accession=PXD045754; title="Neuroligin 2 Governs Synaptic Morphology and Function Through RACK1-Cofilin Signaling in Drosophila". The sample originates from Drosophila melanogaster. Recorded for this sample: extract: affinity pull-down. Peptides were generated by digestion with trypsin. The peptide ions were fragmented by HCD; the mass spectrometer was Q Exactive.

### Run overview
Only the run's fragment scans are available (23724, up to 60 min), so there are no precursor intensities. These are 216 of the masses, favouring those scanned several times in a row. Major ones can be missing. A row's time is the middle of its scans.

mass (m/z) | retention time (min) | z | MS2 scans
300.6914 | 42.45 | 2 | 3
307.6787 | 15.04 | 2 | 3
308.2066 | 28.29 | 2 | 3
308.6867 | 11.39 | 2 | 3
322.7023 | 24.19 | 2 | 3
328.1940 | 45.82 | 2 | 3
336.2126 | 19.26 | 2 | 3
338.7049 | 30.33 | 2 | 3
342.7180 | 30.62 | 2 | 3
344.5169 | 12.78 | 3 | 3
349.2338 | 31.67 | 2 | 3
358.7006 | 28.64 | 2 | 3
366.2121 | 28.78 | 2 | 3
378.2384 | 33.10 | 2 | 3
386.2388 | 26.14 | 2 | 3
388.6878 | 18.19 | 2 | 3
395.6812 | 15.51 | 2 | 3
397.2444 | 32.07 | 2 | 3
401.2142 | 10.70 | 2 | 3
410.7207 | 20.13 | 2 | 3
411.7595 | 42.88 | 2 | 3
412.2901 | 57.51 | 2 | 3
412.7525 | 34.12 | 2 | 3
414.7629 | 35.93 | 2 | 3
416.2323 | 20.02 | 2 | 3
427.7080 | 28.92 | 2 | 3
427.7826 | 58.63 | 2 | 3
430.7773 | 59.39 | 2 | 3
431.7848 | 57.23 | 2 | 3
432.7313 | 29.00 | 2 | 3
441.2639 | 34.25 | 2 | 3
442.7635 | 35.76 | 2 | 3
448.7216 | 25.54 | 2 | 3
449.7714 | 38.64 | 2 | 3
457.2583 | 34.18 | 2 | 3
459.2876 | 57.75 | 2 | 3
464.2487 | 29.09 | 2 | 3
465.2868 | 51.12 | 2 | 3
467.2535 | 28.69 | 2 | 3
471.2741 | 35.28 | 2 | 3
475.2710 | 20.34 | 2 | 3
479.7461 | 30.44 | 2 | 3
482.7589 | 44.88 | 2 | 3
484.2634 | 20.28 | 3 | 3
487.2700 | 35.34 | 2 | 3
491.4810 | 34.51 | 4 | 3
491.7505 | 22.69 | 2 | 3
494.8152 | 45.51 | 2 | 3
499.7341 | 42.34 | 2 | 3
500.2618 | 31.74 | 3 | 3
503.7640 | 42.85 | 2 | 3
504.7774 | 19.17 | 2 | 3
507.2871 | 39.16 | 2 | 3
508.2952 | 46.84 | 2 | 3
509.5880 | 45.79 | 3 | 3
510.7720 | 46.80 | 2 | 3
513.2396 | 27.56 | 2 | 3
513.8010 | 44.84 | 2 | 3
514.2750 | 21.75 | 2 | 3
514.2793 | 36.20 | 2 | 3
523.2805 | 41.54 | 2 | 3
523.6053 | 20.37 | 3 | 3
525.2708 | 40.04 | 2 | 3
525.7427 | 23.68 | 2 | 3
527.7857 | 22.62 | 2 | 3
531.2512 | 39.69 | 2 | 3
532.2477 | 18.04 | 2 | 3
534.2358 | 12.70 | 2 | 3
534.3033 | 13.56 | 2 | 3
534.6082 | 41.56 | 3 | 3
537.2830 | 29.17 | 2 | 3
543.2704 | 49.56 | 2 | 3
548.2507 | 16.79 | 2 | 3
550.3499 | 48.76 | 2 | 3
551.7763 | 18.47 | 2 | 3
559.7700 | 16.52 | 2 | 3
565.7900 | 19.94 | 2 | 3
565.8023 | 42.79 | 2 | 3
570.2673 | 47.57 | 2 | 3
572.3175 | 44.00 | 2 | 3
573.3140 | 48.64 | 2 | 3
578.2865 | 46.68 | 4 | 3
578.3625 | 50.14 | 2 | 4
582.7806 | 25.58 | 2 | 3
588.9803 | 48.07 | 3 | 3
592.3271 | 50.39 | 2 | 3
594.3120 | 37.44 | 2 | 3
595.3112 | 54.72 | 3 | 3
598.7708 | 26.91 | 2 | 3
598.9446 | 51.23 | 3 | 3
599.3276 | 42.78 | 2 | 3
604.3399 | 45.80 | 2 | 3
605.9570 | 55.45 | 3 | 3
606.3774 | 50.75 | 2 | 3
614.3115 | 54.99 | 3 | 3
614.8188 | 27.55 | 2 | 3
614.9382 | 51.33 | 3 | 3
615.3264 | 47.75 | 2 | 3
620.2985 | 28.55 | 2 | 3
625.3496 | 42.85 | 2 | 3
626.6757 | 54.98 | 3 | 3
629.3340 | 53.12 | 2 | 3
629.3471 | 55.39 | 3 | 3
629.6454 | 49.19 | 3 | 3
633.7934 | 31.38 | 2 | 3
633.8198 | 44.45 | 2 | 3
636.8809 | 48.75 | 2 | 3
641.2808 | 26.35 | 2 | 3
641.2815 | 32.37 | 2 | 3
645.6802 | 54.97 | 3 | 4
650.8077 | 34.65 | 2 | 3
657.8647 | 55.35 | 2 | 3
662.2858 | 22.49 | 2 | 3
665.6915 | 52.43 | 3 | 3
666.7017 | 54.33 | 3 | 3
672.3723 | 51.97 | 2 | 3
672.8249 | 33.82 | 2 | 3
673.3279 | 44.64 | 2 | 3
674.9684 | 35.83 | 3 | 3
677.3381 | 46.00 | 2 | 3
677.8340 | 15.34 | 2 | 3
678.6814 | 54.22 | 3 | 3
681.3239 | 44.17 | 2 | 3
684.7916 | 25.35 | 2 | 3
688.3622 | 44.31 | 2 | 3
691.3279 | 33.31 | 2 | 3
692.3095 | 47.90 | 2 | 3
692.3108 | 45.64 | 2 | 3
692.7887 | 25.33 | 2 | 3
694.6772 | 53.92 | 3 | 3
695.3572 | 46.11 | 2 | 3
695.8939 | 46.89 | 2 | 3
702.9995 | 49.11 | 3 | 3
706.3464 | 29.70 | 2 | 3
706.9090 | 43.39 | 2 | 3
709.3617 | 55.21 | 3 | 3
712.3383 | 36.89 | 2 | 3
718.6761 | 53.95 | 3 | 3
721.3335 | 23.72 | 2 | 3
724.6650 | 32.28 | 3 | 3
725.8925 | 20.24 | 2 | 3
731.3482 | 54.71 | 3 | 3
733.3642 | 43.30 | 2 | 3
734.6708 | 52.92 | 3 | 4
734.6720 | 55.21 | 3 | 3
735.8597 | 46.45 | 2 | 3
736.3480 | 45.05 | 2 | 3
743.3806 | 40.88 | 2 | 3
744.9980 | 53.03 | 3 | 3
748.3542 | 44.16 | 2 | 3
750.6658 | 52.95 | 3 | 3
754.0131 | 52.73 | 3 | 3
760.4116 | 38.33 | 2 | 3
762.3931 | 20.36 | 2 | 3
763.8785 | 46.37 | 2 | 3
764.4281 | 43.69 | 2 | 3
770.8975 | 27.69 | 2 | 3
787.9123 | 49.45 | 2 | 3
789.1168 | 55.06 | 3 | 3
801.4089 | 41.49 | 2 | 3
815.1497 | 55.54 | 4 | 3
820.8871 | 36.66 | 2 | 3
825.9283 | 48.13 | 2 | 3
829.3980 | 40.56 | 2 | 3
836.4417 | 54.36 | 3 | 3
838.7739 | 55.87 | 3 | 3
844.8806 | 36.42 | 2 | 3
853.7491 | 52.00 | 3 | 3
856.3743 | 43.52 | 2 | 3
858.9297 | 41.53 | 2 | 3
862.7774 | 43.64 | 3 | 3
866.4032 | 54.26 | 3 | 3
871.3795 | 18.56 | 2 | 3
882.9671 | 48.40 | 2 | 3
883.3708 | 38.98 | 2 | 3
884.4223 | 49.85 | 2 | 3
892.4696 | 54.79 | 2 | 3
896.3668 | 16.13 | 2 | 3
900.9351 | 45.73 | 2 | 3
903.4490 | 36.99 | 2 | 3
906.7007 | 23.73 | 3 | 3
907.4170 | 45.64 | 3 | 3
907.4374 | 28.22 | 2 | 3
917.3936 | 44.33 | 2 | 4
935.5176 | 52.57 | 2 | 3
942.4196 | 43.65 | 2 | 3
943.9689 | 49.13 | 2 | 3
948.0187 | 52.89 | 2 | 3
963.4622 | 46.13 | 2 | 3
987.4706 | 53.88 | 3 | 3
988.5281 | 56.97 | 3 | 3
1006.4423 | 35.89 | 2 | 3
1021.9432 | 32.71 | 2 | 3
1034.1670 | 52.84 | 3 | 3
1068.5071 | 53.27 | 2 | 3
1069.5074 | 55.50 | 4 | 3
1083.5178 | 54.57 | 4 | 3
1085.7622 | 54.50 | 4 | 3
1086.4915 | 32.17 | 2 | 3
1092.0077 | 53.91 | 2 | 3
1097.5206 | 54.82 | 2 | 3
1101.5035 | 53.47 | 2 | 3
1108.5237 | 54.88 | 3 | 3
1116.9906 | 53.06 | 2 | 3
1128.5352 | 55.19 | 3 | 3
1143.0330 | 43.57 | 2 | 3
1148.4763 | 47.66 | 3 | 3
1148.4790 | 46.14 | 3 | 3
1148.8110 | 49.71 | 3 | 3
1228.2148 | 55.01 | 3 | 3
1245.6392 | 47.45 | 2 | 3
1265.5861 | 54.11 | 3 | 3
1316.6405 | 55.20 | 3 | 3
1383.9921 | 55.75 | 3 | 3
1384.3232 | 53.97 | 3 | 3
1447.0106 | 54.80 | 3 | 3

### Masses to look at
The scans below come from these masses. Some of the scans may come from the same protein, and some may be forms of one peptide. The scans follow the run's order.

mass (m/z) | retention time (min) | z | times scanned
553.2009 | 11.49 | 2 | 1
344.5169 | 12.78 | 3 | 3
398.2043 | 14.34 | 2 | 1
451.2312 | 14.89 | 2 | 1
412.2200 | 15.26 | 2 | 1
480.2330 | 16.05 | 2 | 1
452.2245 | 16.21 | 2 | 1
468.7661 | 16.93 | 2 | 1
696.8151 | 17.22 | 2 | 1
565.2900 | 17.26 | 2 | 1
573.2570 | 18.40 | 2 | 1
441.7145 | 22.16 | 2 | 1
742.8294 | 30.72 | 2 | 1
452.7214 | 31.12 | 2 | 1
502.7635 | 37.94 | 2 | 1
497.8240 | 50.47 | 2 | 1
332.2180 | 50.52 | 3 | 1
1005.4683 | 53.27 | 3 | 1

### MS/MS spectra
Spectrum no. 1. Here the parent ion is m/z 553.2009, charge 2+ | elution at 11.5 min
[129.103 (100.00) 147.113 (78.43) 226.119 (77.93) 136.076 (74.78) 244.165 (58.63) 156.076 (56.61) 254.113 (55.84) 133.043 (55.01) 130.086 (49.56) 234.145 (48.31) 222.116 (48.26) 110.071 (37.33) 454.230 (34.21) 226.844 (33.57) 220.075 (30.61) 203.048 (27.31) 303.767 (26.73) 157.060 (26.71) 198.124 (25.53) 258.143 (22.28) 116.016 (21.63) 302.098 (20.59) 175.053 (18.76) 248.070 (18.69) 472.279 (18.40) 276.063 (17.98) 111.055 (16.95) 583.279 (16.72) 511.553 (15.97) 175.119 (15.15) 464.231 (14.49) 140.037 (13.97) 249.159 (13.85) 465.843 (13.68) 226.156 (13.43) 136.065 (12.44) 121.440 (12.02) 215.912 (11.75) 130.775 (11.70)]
Proposed peptide: C(+57.02)SC(+57.02)DEGYSK - 99%
Fragment ions:
129.103  y1-H2O
147.113  y1
136.076  immonium Y
133.043  a1
130.086  y1-NH3
234.145  y2
454.230  y4
220.075  a2
302.098  internal DEG
248.070  b2
583.279  y5

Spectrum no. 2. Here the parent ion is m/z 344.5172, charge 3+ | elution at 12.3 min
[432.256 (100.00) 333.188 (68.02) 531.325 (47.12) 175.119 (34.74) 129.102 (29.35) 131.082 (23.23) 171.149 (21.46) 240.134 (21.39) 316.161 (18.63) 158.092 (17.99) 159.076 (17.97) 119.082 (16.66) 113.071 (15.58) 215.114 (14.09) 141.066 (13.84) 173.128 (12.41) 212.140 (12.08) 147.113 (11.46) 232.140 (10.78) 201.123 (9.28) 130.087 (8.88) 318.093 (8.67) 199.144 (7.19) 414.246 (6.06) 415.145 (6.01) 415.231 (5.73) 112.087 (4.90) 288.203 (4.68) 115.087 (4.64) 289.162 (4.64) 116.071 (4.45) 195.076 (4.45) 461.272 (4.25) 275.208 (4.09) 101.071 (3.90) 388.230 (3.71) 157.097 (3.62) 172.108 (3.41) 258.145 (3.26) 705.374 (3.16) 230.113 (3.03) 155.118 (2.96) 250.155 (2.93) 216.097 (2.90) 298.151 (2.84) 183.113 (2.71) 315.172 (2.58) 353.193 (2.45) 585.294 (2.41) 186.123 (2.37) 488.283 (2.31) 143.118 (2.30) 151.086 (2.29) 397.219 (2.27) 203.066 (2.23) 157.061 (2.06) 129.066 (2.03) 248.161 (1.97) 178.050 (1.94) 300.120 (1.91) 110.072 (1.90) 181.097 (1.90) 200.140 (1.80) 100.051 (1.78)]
Proposed peptide: TQPSDDLKK - 90%
Fragment ions:
129.102  y1-H2O
147.113  y1
130.087  y1-NH3
275.208  y2
101.071  immonium Q
705.374  y6
230.113  b2
353.193  y6 2+

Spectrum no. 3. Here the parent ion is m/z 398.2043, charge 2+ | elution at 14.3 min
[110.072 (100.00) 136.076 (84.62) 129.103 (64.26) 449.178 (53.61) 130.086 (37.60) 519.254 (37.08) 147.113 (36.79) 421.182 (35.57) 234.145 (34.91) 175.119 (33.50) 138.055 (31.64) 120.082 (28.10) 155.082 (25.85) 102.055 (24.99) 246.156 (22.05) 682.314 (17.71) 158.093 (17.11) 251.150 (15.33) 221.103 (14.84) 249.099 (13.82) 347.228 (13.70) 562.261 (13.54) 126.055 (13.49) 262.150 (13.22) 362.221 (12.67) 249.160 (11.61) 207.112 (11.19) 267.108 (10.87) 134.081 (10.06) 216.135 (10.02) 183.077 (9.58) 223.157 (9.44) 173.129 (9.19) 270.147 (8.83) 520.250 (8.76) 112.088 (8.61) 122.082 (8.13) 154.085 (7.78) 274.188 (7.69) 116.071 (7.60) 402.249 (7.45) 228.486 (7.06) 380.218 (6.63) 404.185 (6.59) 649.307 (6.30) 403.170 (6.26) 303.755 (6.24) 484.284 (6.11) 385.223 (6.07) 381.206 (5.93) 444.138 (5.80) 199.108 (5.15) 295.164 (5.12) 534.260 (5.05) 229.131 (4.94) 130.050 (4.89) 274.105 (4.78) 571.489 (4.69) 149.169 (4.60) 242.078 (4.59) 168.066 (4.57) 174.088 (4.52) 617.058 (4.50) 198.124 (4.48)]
Proposed peptide: (-17.03)-QAEHLSK - 99%
Fragment ions:
110.072  immonium H
129.103  y1-H2O
449.178  b4
130.086  y1-NH3
147.113  y1
421.182  a4
234.145  y2
155.082  a2
102.055  immonium E
347.228  y3
562.261  b5
216.135  y2-H2O
183.077  b2
484.284  y4

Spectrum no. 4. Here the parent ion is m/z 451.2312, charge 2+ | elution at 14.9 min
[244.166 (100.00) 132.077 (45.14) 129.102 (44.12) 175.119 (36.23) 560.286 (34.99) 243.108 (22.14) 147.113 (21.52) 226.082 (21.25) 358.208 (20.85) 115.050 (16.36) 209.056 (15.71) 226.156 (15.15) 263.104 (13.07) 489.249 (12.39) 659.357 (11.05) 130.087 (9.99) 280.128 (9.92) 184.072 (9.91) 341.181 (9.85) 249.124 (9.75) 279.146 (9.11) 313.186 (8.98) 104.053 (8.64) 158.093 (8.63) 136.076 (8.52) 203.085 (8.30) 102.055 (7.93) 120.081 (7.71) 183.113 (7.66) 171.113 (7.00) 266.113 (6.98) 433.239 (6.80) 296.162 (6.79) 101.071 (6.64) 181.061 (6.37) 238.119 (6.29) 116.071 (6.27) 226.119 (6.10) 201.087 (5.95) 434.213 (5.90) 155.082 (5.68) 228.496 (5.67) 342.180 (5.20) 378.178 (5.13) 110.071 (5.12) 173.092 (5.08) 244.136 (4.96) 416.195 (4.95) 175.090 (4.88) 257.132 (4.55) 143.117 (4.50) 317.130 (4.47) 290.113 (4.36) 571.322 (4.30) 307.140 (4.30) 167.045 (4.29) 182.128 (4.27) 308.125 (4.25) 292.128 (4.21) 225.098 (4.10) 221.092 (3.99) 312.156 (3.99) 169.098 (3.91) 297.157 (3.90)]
Proposed peptide: NQVAMNPK - 99%
Fragment ions:
244.166  y2
129.102  y1-H2O
560.286  y5
243.108  b2
147.113  y1
226.082  b2-NH3
358.208  y3
226.156  y2-H2O
489.249  y4
659.357  y6
130.087  y1-NH3
341.181  y3-NH3
104.053  immonium M
101.071  immonium Q
342.180  b3
416.195  internal VAMN
317.130  internal AMN
225.098  b2-H2O

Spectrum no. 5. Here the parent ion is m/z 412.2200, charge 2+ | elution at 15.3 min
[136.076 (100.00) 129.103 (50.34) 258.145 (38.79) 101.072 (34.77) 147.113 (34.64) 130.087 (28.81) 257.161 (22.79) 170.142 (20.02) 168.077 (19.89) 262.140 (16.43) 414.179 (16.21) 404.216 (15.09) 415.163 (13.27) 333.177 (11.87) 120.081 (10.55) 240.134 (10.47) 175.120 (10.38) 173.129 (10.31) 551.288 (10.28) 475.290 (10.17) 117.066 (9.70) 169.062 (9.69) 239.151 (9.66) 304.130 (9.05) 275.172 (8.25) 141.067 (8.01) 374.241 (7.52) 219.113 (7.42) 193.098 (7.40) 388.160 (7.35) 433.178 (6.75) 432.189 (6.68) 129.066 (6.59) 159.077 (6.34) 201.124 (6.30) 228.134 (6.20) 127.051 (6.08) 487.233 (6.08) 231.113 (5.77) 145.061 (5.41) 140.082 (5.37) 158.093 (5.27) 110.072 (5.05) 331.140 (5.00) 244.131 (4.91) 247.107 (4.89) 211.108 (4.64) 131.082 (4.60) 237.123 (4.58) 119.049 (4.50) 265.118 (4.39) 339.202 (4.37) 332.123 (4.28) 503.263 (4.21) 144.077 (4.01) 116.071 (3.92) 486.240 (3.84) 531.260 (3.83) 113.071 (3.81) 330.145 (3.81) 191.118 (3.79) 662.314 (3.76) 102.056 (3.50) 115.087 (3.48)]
Proposed peptide: QGYTVQK - 85%
Fragment ions:
136.076  immonium Y
129.103  y1-H2O
258.145  y2-NH3
101.072  a1
147.113  y1
130.087  y1-NH3
257.161  y2-H2O
168.077  b2-H2O
173.129  internal TV-CO
475.290  y4
169.062  b2-NH3
275.172  y2
374.241  y3
433.178  b4-NH3
432.189  b4-H2O
201.124  internal TV
228.134  internal VQ
158.093  a2
331.140  b3-H2O
247.107  internal YT-H2O
237.123  internal YT-CO
265.118  internal YT
332.123  b3-NH3
531.260  b5-H2O

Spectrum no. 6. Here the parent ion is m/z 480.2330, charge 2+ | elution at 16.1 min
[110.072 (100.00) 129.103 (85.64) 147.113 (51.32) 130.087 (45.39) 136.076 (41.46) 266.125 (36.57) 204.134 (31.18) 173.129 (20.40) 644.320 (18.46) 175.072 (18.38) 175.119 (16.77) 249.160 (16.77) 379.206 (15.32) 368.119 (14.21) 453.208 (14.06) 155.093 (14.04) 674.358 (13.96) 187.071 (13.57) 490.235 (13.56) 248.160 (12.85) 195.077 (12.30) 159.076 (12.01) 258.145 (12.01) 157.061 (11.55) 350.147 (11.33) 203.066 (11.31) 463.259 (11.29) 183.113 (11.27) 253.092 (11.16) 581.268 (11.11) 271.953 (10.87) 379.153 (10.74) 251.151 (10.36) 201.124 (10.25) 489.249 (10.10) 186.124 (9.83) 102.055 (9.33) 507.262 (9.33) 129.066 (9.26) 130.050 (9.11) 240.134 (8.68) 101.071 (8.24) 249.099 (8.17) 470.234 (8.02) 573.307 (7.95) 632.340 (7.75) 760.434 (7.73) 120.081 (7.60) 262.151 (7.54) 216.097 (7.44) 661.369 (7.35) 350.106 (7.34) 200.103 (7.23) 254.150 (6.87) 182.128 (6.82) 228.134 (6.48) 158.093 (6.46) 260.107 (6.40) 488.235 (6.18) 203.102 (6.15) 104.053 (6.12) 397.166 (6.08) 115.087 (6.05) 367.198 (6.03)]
Proposed peptide: DSIHQMTK - 99%
Fragment ions:
110.072  immonium H
129.103  y1-H2O
147.113  y1
130.087  y1-NH3
644.320  y5
175.072  a2
379.206  y3
453.208  b4
490.235  y4-NH3
248.160  y2
203.066  b2
581.268  b5
489.249  y4-H2O
507.262  y4
101.071  immonium Q
104.053  immonium M
397.166  internal HQM

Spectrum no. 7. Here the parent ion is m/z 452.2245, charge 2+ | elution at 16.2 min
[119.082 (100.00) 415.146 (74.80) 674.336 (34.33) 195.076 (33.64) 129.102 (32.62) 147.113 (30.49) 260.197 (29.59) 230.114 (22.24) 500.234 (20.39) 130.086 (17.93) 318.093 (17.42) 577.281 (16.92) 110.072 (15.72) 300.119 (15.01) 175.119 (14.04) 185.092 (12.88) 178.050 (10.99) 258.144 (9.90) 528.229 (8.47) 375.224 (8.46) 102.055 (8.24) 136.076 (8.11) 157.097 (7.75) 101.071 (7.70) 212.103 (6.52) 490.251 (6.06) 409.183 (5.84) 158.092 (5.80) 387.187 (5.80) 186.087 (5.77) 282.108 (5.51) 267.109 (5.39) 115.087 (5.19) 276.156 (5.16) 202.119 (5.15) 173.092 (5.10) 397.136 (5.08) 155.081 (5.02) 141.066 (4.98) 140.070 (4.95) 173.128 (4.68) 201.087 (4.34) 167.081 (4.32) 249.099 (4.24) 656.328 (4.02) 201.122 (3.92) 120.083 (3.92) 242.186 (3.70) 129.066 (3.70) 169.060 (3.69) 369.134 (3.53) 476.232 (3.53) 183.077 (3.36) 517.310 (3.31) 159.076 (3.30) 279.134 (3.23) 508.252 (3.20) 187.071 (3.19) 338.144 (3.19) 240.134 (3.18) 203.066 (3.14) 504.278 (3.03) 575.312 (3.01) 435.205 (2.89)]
Relative to scan 2, the neutral mass is about 128.10 Da lighter. Shared peaks include that scan's b2 and y1. Shifted by that mass: that scan's y6 to 577.281 (y5 here).
Proposed peptide: TQPSDDLK - 99%
Fragment ions:
415.146  internal PSDD
674.336  y6
129.102  y1-H2O
147.113  y1
260.197  y2
230.114  b2
130.086  y1-NH3
318.093  internal SDD
577.281  y5
300.119  internal PSD
528.229  internal PSDDL
375.224  y3
101.071  immonium Q
212.103  b2-H2O
490.251  y4
282.108  internal PSD-H2O
202.119  a2
656.328  y6-H2O
242.186  y2-H2O

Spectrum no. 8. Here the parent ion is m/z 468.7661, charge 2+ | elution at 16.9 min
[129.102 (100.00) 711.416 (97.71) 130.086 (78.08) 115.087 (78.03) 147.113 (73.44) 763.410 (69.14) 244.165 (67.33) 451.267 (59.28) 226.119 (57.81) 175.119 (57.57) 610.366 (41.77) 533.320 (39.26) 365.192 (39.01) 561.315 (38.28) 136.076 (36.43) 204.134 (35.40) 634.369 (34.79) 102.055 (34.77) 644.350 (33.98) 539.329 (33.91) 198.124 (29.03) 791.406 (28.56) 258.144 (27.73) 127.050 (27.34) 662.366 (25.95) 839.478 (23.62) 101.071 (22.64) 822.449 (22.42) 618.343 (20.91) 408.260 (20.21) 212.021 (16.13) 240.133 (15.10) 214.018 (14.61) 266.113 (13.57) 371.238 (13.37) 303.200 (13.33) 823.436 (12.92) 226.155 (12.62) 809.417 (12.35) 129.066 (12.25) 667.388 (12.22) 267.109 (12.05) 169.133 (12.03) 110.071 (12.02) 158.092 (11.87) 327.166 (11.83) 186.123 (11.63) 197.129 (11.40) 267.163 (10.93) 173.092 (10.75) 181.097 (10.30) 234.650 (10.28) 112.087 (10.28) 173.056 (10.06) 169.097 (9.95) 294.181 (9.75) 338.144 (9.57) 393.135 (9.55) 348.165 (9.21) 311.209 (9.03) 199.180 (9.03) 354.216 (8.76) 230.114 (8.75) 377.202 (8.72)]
Proposed peptide: PQTAAPPVR - 99%
Fragment ions:
711.416  y7
451.267  y4-NH3
226.119  b2
175.119  y1
610.366  y6
539.329  y5
198.124  a2
839.478  y8
101.071  immonium Q
822.449  y8-NH3
240.133  internal AAP
371.238  y3
158.092  y1-NH3
327.166  b3
234.650  y4 2+
112.087  immonium R-NH3
294.181  internal PPV
354.216  y3-NH3

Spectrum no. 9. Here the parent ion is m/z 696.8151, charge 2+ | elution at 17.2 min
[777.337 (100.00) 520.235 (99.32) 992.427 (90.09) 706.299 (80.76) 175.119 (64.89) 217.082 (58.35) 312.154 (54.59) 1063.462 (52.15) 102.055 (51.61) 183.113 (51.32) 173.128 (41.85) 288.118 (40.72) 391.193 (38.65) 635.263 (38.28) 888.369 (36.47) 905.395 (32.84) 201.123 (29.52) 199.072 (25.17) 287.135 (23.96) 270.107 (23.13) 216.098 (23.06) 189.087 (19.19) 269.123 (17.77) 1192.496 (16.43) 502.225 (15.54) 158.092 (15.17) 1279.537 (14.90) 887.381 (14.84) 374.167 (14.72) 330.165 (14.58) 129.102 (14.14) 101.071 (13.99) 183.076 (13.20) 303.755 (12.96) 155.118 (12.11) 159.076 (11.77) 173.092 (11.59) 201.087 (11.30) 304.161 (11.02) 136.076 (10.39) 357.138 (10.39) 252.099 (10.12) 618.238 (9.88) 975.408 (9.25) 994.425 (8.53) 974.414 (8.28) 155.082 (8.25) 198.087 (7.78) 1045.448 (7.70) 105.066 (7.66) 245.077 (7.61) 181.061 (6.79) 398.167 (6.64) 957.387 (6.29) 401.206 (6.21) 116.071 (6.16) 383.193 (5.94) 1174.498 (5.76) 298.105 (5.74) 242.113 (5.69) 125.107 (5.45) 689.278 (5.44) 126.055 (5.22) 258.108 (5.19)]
Proposed peptide: LSEASQAADESER - 99%
Fragment ions:
777.337  y7
520.235  y4
992.427  y9
706.299  y6
175.119  y1
217.082  internal SE
312.154  b3-H2O
1063.462  y10
102.055  immonium E
183.113  b2-H2O
173.128  a2
288.118  internal SEA
391.193  y3
635.263  y5
888.369  y8-NH3
905.395  y8
201.123  b2
199.072  internal SE-H2O
287.135  y2-NH3
270.107  internal SEA-H2O
216.098  internal SQ
189.087  internal SE-CO
1192.496  y11
502.225  y4-H2O
158.092  y1-NH3
1279.537  y12
887.381  y8-H2O
374.167  y3-NH3
330.165  b3
101.071  immonium Q
183.076  internal EA-H2O
159.076  internal AS
173.092  internal EA-CO
201.087  internal EA
304.161  y2
618.238  y5-NH3
975.408  y9-NH3
974.414  y9-H2O
198.087  internal SQ-H2O
1045.448  y10-H2O
245.077  internal DE
401.206  b4
383.193  b4-H2O
1174.498  y11-H2O
689.278  y6-NH3
258.108  internal AAD

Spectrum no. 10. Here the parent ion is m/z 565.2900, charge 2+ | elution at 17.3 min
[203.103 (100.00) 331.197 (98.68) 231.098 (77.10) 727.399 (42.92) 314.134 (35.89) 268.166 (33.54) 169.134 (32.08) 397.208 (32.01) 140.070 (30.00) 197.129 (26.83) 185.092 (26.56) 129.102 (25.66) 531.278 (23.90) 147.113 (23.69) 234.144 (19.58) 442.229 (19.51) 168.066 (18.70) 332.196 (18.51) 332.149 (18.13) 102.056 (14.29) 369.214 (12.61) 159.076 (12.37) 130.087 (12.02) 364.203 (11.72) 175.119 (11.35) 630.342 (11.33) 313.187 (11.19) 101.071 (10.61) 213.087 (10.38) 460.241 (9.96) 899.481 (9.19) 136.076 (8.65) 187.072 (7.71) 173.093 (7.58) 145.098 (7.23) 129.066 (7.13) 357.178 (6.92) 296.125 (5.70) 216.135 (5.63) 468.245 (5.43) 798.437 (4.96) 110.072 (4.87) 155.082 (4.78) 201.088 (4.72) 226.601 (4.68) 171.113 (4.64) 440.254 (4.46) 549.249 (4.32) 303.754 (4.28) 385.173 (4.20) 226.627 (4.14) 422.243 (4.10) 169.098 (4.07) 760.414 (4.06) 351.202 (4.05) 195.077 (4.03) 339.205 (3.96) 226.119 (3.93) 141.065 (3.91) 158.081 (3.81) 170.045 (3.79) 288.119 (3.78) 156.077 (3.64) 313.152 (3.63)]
Proposed peptide: TETAPVAEPSK - 99%
Fragment ions:
203.103  a2
331.197  y3
231.098  b2
727.399  y7
314.134  b3-H2O
268.166  internal APV
169.134  internal PV-CO
397.208  internal PVAE
197.129  internal PV
185.092  internal PS
129.102  y1-H2O
531.278  y5
147.113  y1
234.144  y2
442.229  y4-H2O
332.149  b3
102.056  immonium E
369.214  internal TAPV
130.087  y1-NH3
364.203  y7 2+
630.342  y6
313.187  y3-H2O
213.087  b2-H2O
460.241  y4
899.481  y9
173.093  internal TA
145.098  internal TA-CO
216.135  y2-H2O
798.437  y8
155.082  internal TA-H2O
201.088  internal AE
171.113  internal VA
385.173  b4-H2O
169.098  internal AP
339.205  internal APVA

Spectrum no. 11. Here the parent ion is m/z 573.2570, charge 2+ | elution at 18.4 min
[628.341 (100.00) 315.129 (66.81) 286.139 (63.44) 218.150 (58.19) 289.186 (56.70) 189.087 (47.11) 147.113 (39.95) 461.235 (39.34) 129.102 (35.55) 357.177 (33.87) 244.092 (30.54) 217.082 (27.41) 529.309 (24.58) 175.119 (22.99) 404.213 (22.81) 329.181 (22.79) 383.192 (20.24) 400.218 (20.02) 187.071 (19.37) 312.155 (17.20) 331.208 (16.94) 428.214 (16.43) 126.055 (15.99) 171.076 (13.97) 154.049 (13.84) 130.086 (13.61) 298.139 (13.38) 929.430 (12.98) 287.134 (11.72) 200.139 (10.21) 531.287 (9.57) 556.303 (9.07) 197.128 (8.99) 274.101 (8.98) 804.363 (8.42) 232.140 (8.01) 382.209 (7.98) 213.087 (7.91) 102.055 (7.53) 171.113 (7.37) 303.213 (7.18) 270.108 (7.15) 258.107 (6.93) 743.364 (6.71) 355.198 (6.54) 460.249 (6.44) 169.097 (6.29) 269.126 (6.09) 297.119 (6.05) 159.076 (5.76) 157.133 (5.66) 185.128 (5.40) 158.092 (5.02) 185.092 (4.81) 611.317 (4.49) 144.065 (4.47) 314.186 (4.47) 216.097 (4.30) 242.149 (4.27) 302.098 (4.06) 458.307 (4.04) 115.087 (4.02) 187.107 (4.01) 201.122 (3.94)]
Proposed peptide: SEGEDPAEVGR - 99%
Fragment ions:
628.341  y6
286.139  internal EVG
189.087  a2
357.177  internal AEVG
217.082  b2
175.119  y1
331.208  y3
298.139  internal PAE
929.430  y9
531.287  y5
274.101  b3
232.140  y2
102.055  immonium E
743.364  y7
460.249  y4
158.092  y1-NH3
611.317  y6-NH3
302.098  internal GED

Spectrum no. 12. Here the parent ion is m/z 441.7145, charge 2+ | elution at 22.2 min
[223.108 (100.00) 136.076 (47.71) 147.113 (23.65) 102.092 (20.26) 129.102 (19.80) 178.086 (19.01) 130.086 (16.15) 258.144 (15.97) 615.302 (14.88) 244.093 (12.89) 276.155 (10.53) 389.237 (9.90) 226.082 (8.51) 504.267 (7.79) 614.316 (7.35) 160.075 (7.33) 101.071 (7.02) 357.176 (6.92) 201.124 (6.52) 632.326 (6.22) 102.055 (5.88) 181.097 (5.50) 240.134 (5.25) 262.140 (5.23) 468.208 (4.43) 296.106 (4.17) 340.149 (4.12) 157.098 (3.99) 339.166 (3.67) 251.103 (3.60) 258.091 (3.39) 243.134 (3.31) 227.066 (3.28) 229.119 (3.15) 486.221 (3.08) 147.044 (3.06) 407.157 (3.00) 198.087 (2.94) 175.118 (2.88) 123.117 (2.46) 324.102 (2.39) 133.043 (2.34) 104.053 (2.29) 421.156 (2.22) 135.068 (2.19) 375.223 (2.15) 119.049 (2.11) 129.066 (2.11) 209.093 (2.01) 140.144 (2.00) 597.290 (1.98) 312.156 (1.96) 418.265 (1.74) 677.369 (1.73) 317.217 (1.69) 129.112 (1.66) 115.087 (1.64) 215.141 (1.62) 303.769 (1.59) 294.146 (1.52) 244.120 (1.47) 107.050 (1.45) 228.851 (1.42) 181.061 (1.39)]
Proposed peptide: SYQDLEK - 98%
Fragment ions:
223.108  a2
136.076  immonium Y
147.113  y1
129.102  y1-H2O
130.086  y1-NH3
258.144  y2-H2O
615.302  y5-NH3
244.093  internal QD
276.155  y2
389.237  y3
504.267  y4
614.316  y5-H2O
101.071  immonium Q
357.176  internal QDL
201.124  internal DL-CO
632.326  y5
102.055  immonium E
251.103  b2
243.134  internal LE
229.119  internal DL
486.221  internal QDLE
407.157  internal YQD
215.141  internal LE-CO

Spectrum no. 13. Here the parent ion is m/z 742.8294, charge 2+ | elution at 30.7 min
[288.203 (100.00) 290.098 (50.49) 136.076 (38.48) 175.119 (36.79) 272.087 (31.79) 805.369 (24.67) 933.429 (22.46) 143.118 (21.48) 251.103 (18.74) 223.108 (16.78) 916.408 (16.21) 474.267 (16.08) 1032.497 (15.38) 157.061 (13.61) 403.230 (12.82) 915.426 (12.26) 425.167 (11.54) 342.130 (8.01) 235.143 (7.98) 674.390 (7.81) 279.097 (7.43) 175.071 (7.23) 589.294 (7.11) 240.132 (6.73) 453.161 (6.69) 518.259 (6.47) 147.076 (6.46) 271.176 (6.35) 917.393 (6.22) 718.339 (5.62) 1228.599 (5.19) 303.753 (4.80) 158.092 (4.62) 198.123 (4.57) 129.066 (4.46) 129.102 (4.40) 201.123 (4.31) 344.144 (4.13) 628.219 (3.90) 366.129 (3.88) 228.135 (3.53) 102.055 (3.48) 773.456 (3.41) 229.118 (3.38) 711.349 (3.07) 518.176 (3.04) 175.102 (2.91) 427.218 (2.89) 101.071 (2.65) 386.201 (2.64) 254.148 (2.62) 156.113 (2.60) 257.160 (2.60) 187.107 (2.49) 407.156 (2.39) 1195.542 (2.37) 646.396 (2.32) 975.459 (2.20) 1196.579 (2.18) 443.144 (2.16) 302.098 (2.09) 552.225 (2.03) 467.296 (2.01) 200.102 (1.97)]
Proposed peptide: SSDYVQSEDADIR - 99%
Fragment ions:
288.203  y2
290.098  b3
136.076  immonium Y
175.119  y1
272.087  b3-H2O
805.369  y7
933.429  y8
251.103  internal DY-CO
916.408  y8-NH3
474.267  y4
1032.497  y9
157.061  b2-H2O
403.230  y3
425.167  a4
279.097  internal DY
175.071  b2
589.294  y5
453.161  b4
147.076  a2
271.176  y2-NH3
718.339  y6
158.092  y1-NH3
201.123  internal DI-CO
366.129  internal SDY
228.135  internal VQ
102.055  immonium E
229.118  internal DI
101.071  immonium Q
386.201  y3-NH3
302.098  internal DAD
552.225  b5

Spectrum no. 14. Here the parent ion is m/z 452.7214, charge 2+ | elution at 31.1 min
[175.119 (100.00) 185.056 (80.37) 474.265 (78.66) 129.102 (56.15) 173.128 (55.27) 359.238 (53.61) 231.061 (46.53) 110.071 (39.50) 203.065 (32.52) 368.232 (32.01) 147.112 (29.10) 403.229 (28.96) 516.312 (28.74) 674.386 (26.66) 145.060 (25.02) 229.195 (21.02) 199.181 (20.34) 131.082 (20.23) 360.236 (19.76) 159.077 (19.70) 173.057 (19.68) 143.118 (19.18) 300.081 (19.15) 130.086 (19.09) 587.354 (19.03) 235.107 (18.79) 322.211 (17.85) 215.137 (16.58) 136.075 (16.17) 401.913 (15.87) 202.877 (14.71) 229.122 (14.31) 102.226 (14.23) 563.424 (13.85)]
Proposed peptide: DDSIDAIR - 99%
Fragment ions:
175.119  y1
474.265  y4
359.238  y3
231.061  b2
203.065  a2
674.386  y6
300.081  b3-H2O
587.354  y5
229.122  y4-NH3 2+

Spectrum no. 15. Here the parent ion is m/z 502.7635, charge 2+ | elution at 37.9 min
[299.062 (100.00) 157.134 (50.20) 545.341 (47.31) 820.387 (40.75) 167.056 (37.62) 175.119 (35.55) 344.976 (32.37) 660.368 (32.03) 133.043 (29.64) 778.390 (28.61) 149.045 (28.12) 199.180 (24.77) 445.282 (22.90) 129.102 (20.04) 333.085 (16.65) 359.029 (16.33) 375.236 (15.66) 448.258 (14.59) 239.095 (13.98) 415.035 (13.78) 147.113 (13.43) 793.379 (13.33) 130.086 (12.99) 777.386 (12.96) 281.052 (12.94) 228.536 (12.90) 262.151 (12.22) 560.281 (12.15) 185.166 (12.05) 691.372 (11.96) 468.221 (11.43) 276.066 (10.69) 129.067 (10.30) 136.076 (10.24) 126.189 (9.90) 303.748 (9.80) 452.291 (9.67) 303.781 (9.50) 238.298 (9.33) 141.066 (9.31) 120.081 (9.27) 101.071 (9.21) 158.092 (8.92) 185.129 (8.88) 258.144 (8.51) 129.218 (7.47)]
Proposed peptide: ALC(+57.02)DGLISR - 99%
Fragment ions:
157.134  a2
545.341  y5
175.119  y1
660.368  y6
133.043  immonium C(cam)
333.085  internal C(+57.02)DG
375.236  y3
262.151  y2
158.092  y1-NH3
185.129  b2

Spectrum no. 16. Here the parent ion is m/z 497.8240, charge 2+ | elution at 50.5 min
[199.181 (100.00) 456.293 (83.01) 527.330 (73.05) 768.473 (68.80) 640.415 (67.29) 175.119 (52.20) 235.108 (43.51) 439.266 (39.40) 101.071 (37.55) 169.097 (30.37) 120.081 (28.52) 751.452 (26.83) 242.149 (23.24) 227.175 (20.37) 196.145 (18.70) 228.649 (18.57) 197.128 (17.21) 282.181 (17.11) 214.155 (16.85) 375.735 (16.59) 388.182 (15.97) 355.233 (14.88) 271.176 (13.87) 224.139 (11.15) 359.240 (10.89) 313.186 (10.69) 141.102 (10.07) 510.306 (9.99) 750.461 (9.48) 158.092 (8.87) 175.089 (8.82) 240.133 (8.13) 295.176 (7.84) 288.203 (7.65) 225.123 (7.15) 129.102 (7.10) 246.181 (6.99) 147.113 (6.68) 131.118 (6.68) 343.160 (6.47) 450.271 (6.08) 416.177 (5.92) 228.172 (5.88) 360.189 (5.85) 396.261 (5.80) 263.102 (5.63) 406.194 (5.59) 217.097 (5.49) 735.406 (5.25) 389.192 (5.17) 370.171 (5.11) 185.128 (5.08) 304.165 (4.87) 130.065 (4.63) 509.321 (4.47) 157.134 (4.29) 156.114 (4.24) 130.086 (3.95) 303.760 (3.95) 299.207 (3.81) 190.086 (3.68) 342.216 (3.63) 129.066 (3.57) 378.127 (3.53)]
Proposed peptide: LIQLAPALR - 99%
Fragment ions:
199.181  a2
456.293  y4
527.330  y5
768.473  y7
640.415  y6
175.119  y1
439.266  y4-NH3
101.071  immonium Q
169.097  internal AP
751.452  y7-NH3
242.149  internal IQ
227.175  b2
228.649  y4 2+
282.181  internal LAP
214.155  internal IQ-CO
355.233  b3
271.176  y2-NH3
359.240  y3
313.186  internal QLA
141.102  internal AP-CO
510.306  y5-NH3
158.092  y1-NH3
240.133  internal APA
288.203  y2
185.128  internal LA
157.134  internal LA-CO
342.216  y3-NH3

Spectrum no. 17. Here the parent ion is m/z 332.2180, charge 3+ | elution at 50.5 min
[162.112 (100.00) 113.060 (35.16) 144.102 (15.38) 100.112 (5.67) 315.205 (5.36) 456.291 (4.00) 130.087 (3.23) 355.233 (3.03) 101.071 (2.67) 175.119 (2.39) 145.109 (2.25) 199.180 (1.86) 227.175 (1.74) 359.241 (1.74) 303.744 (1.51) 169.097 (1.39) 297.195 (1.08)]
The same neutral mass as scan 16, in a different charge state and at about the same time. The peaks in common include that scan's b2, b3, y1, y3 and y4.
Proposed peptide: LIQLAPALR - 90%
Fragment ions:
456.291  y4
355.233  b3
101.071  immonium Q
175.119  y1
199.180  a2
227.175  b2
359.241  y3

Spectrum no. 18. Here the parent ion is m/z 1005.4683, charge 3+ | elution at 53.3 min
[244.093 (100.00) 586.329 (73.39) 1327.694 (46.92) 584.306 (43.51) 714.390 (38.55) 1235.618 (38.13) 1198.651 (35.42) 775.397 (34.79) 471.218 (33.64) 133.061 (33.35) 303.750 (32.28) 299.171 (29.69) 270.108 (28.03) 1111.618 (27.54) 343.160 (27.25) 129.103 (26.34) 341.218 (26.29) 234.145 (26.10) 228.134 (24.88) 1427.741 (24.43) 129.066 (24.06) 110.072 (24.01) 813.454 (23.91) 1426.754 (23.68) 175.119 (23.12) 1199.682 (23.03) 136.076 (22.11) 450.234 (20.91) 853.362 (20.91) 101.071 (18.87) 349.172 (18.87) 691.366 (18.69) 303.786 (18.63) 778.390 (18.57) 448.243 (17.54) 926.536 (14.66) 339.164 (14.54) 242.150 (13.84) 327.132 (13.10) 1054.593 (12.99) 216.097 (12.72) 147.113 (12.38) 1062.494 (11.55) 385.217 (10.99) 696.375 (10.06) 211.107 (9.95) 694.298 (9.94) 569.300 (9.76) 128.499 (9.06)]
Proposed peptide: unassigned

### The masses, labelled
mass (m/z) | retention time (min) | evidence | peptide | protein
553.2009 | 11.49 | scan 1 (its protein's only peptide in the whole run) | C(+57.02)SC(+57.02)DEGYSK | eater (rests on one peptide)
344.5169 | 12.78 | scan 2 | TQPSDDLKK | Sod2
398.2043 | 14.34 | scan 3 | (-17.03)-QAEHLSK | Acer
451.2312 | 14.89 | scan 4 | NQVAMNPK | Hsp68
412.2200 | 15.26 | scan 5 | QGYTVQK | Acer
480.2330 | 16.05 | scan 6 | DSIHQMTK | Opa1
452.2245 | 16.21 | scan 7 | TQPSDDLK | Sod2
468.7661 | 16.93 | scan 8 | PQTAAPPVR | Pka-R1
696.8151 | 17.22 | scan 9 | LSEASQAADESER | Tm1
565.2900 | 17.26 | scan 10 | TETAPVAEPSK | Srp68
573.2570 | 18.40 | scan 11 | SEGEDPAEVGR | Pka-R1
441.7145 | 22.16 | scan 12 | SYQDLEK | nrv3
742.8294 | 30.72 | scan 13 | SSDYVQSEDADIR | Acer
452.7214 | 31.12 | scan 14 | DDSIDAIR | Opa1
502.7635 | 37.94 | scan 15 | ALC(+57.02)DGLISR | Shmt
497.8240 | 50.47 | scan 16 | LIQLAPALR | Sod2
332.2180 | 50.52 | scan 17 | LIQLAPALR | Sod2
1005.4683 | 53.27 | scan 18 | unlabelled | -

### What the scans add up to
- Scans 2, 7, 16 and 17: 3 peptides of Superoxide dismutase [Mn], mitochondrial (Sod2, Q00637). These scans cover residues 74-82 and 103-111 of its 217 residues.
- Scans 3, 5 and 13: 3 peptides of Angiotensin-converting enzyme-related protein (Acer, Q9VLJ6). These scans cover residues 91-103, 105-111 and 301-307 of its 630 residues.
- Scans 6 and 14: 2 peptides of Dynamin-like GTPase OPA1, mitochondrial (Opa1, A1Z9N0). These scans cover residues 427-434 and 519-526 of its 972 residues.
- Scans 8 and 11: 2 peptides of cAMP-dependent protein kinase type I regulatory subunit (Pka-R1, P16905). These scans cover residues 82-90 and 302-312 of its 376 residues.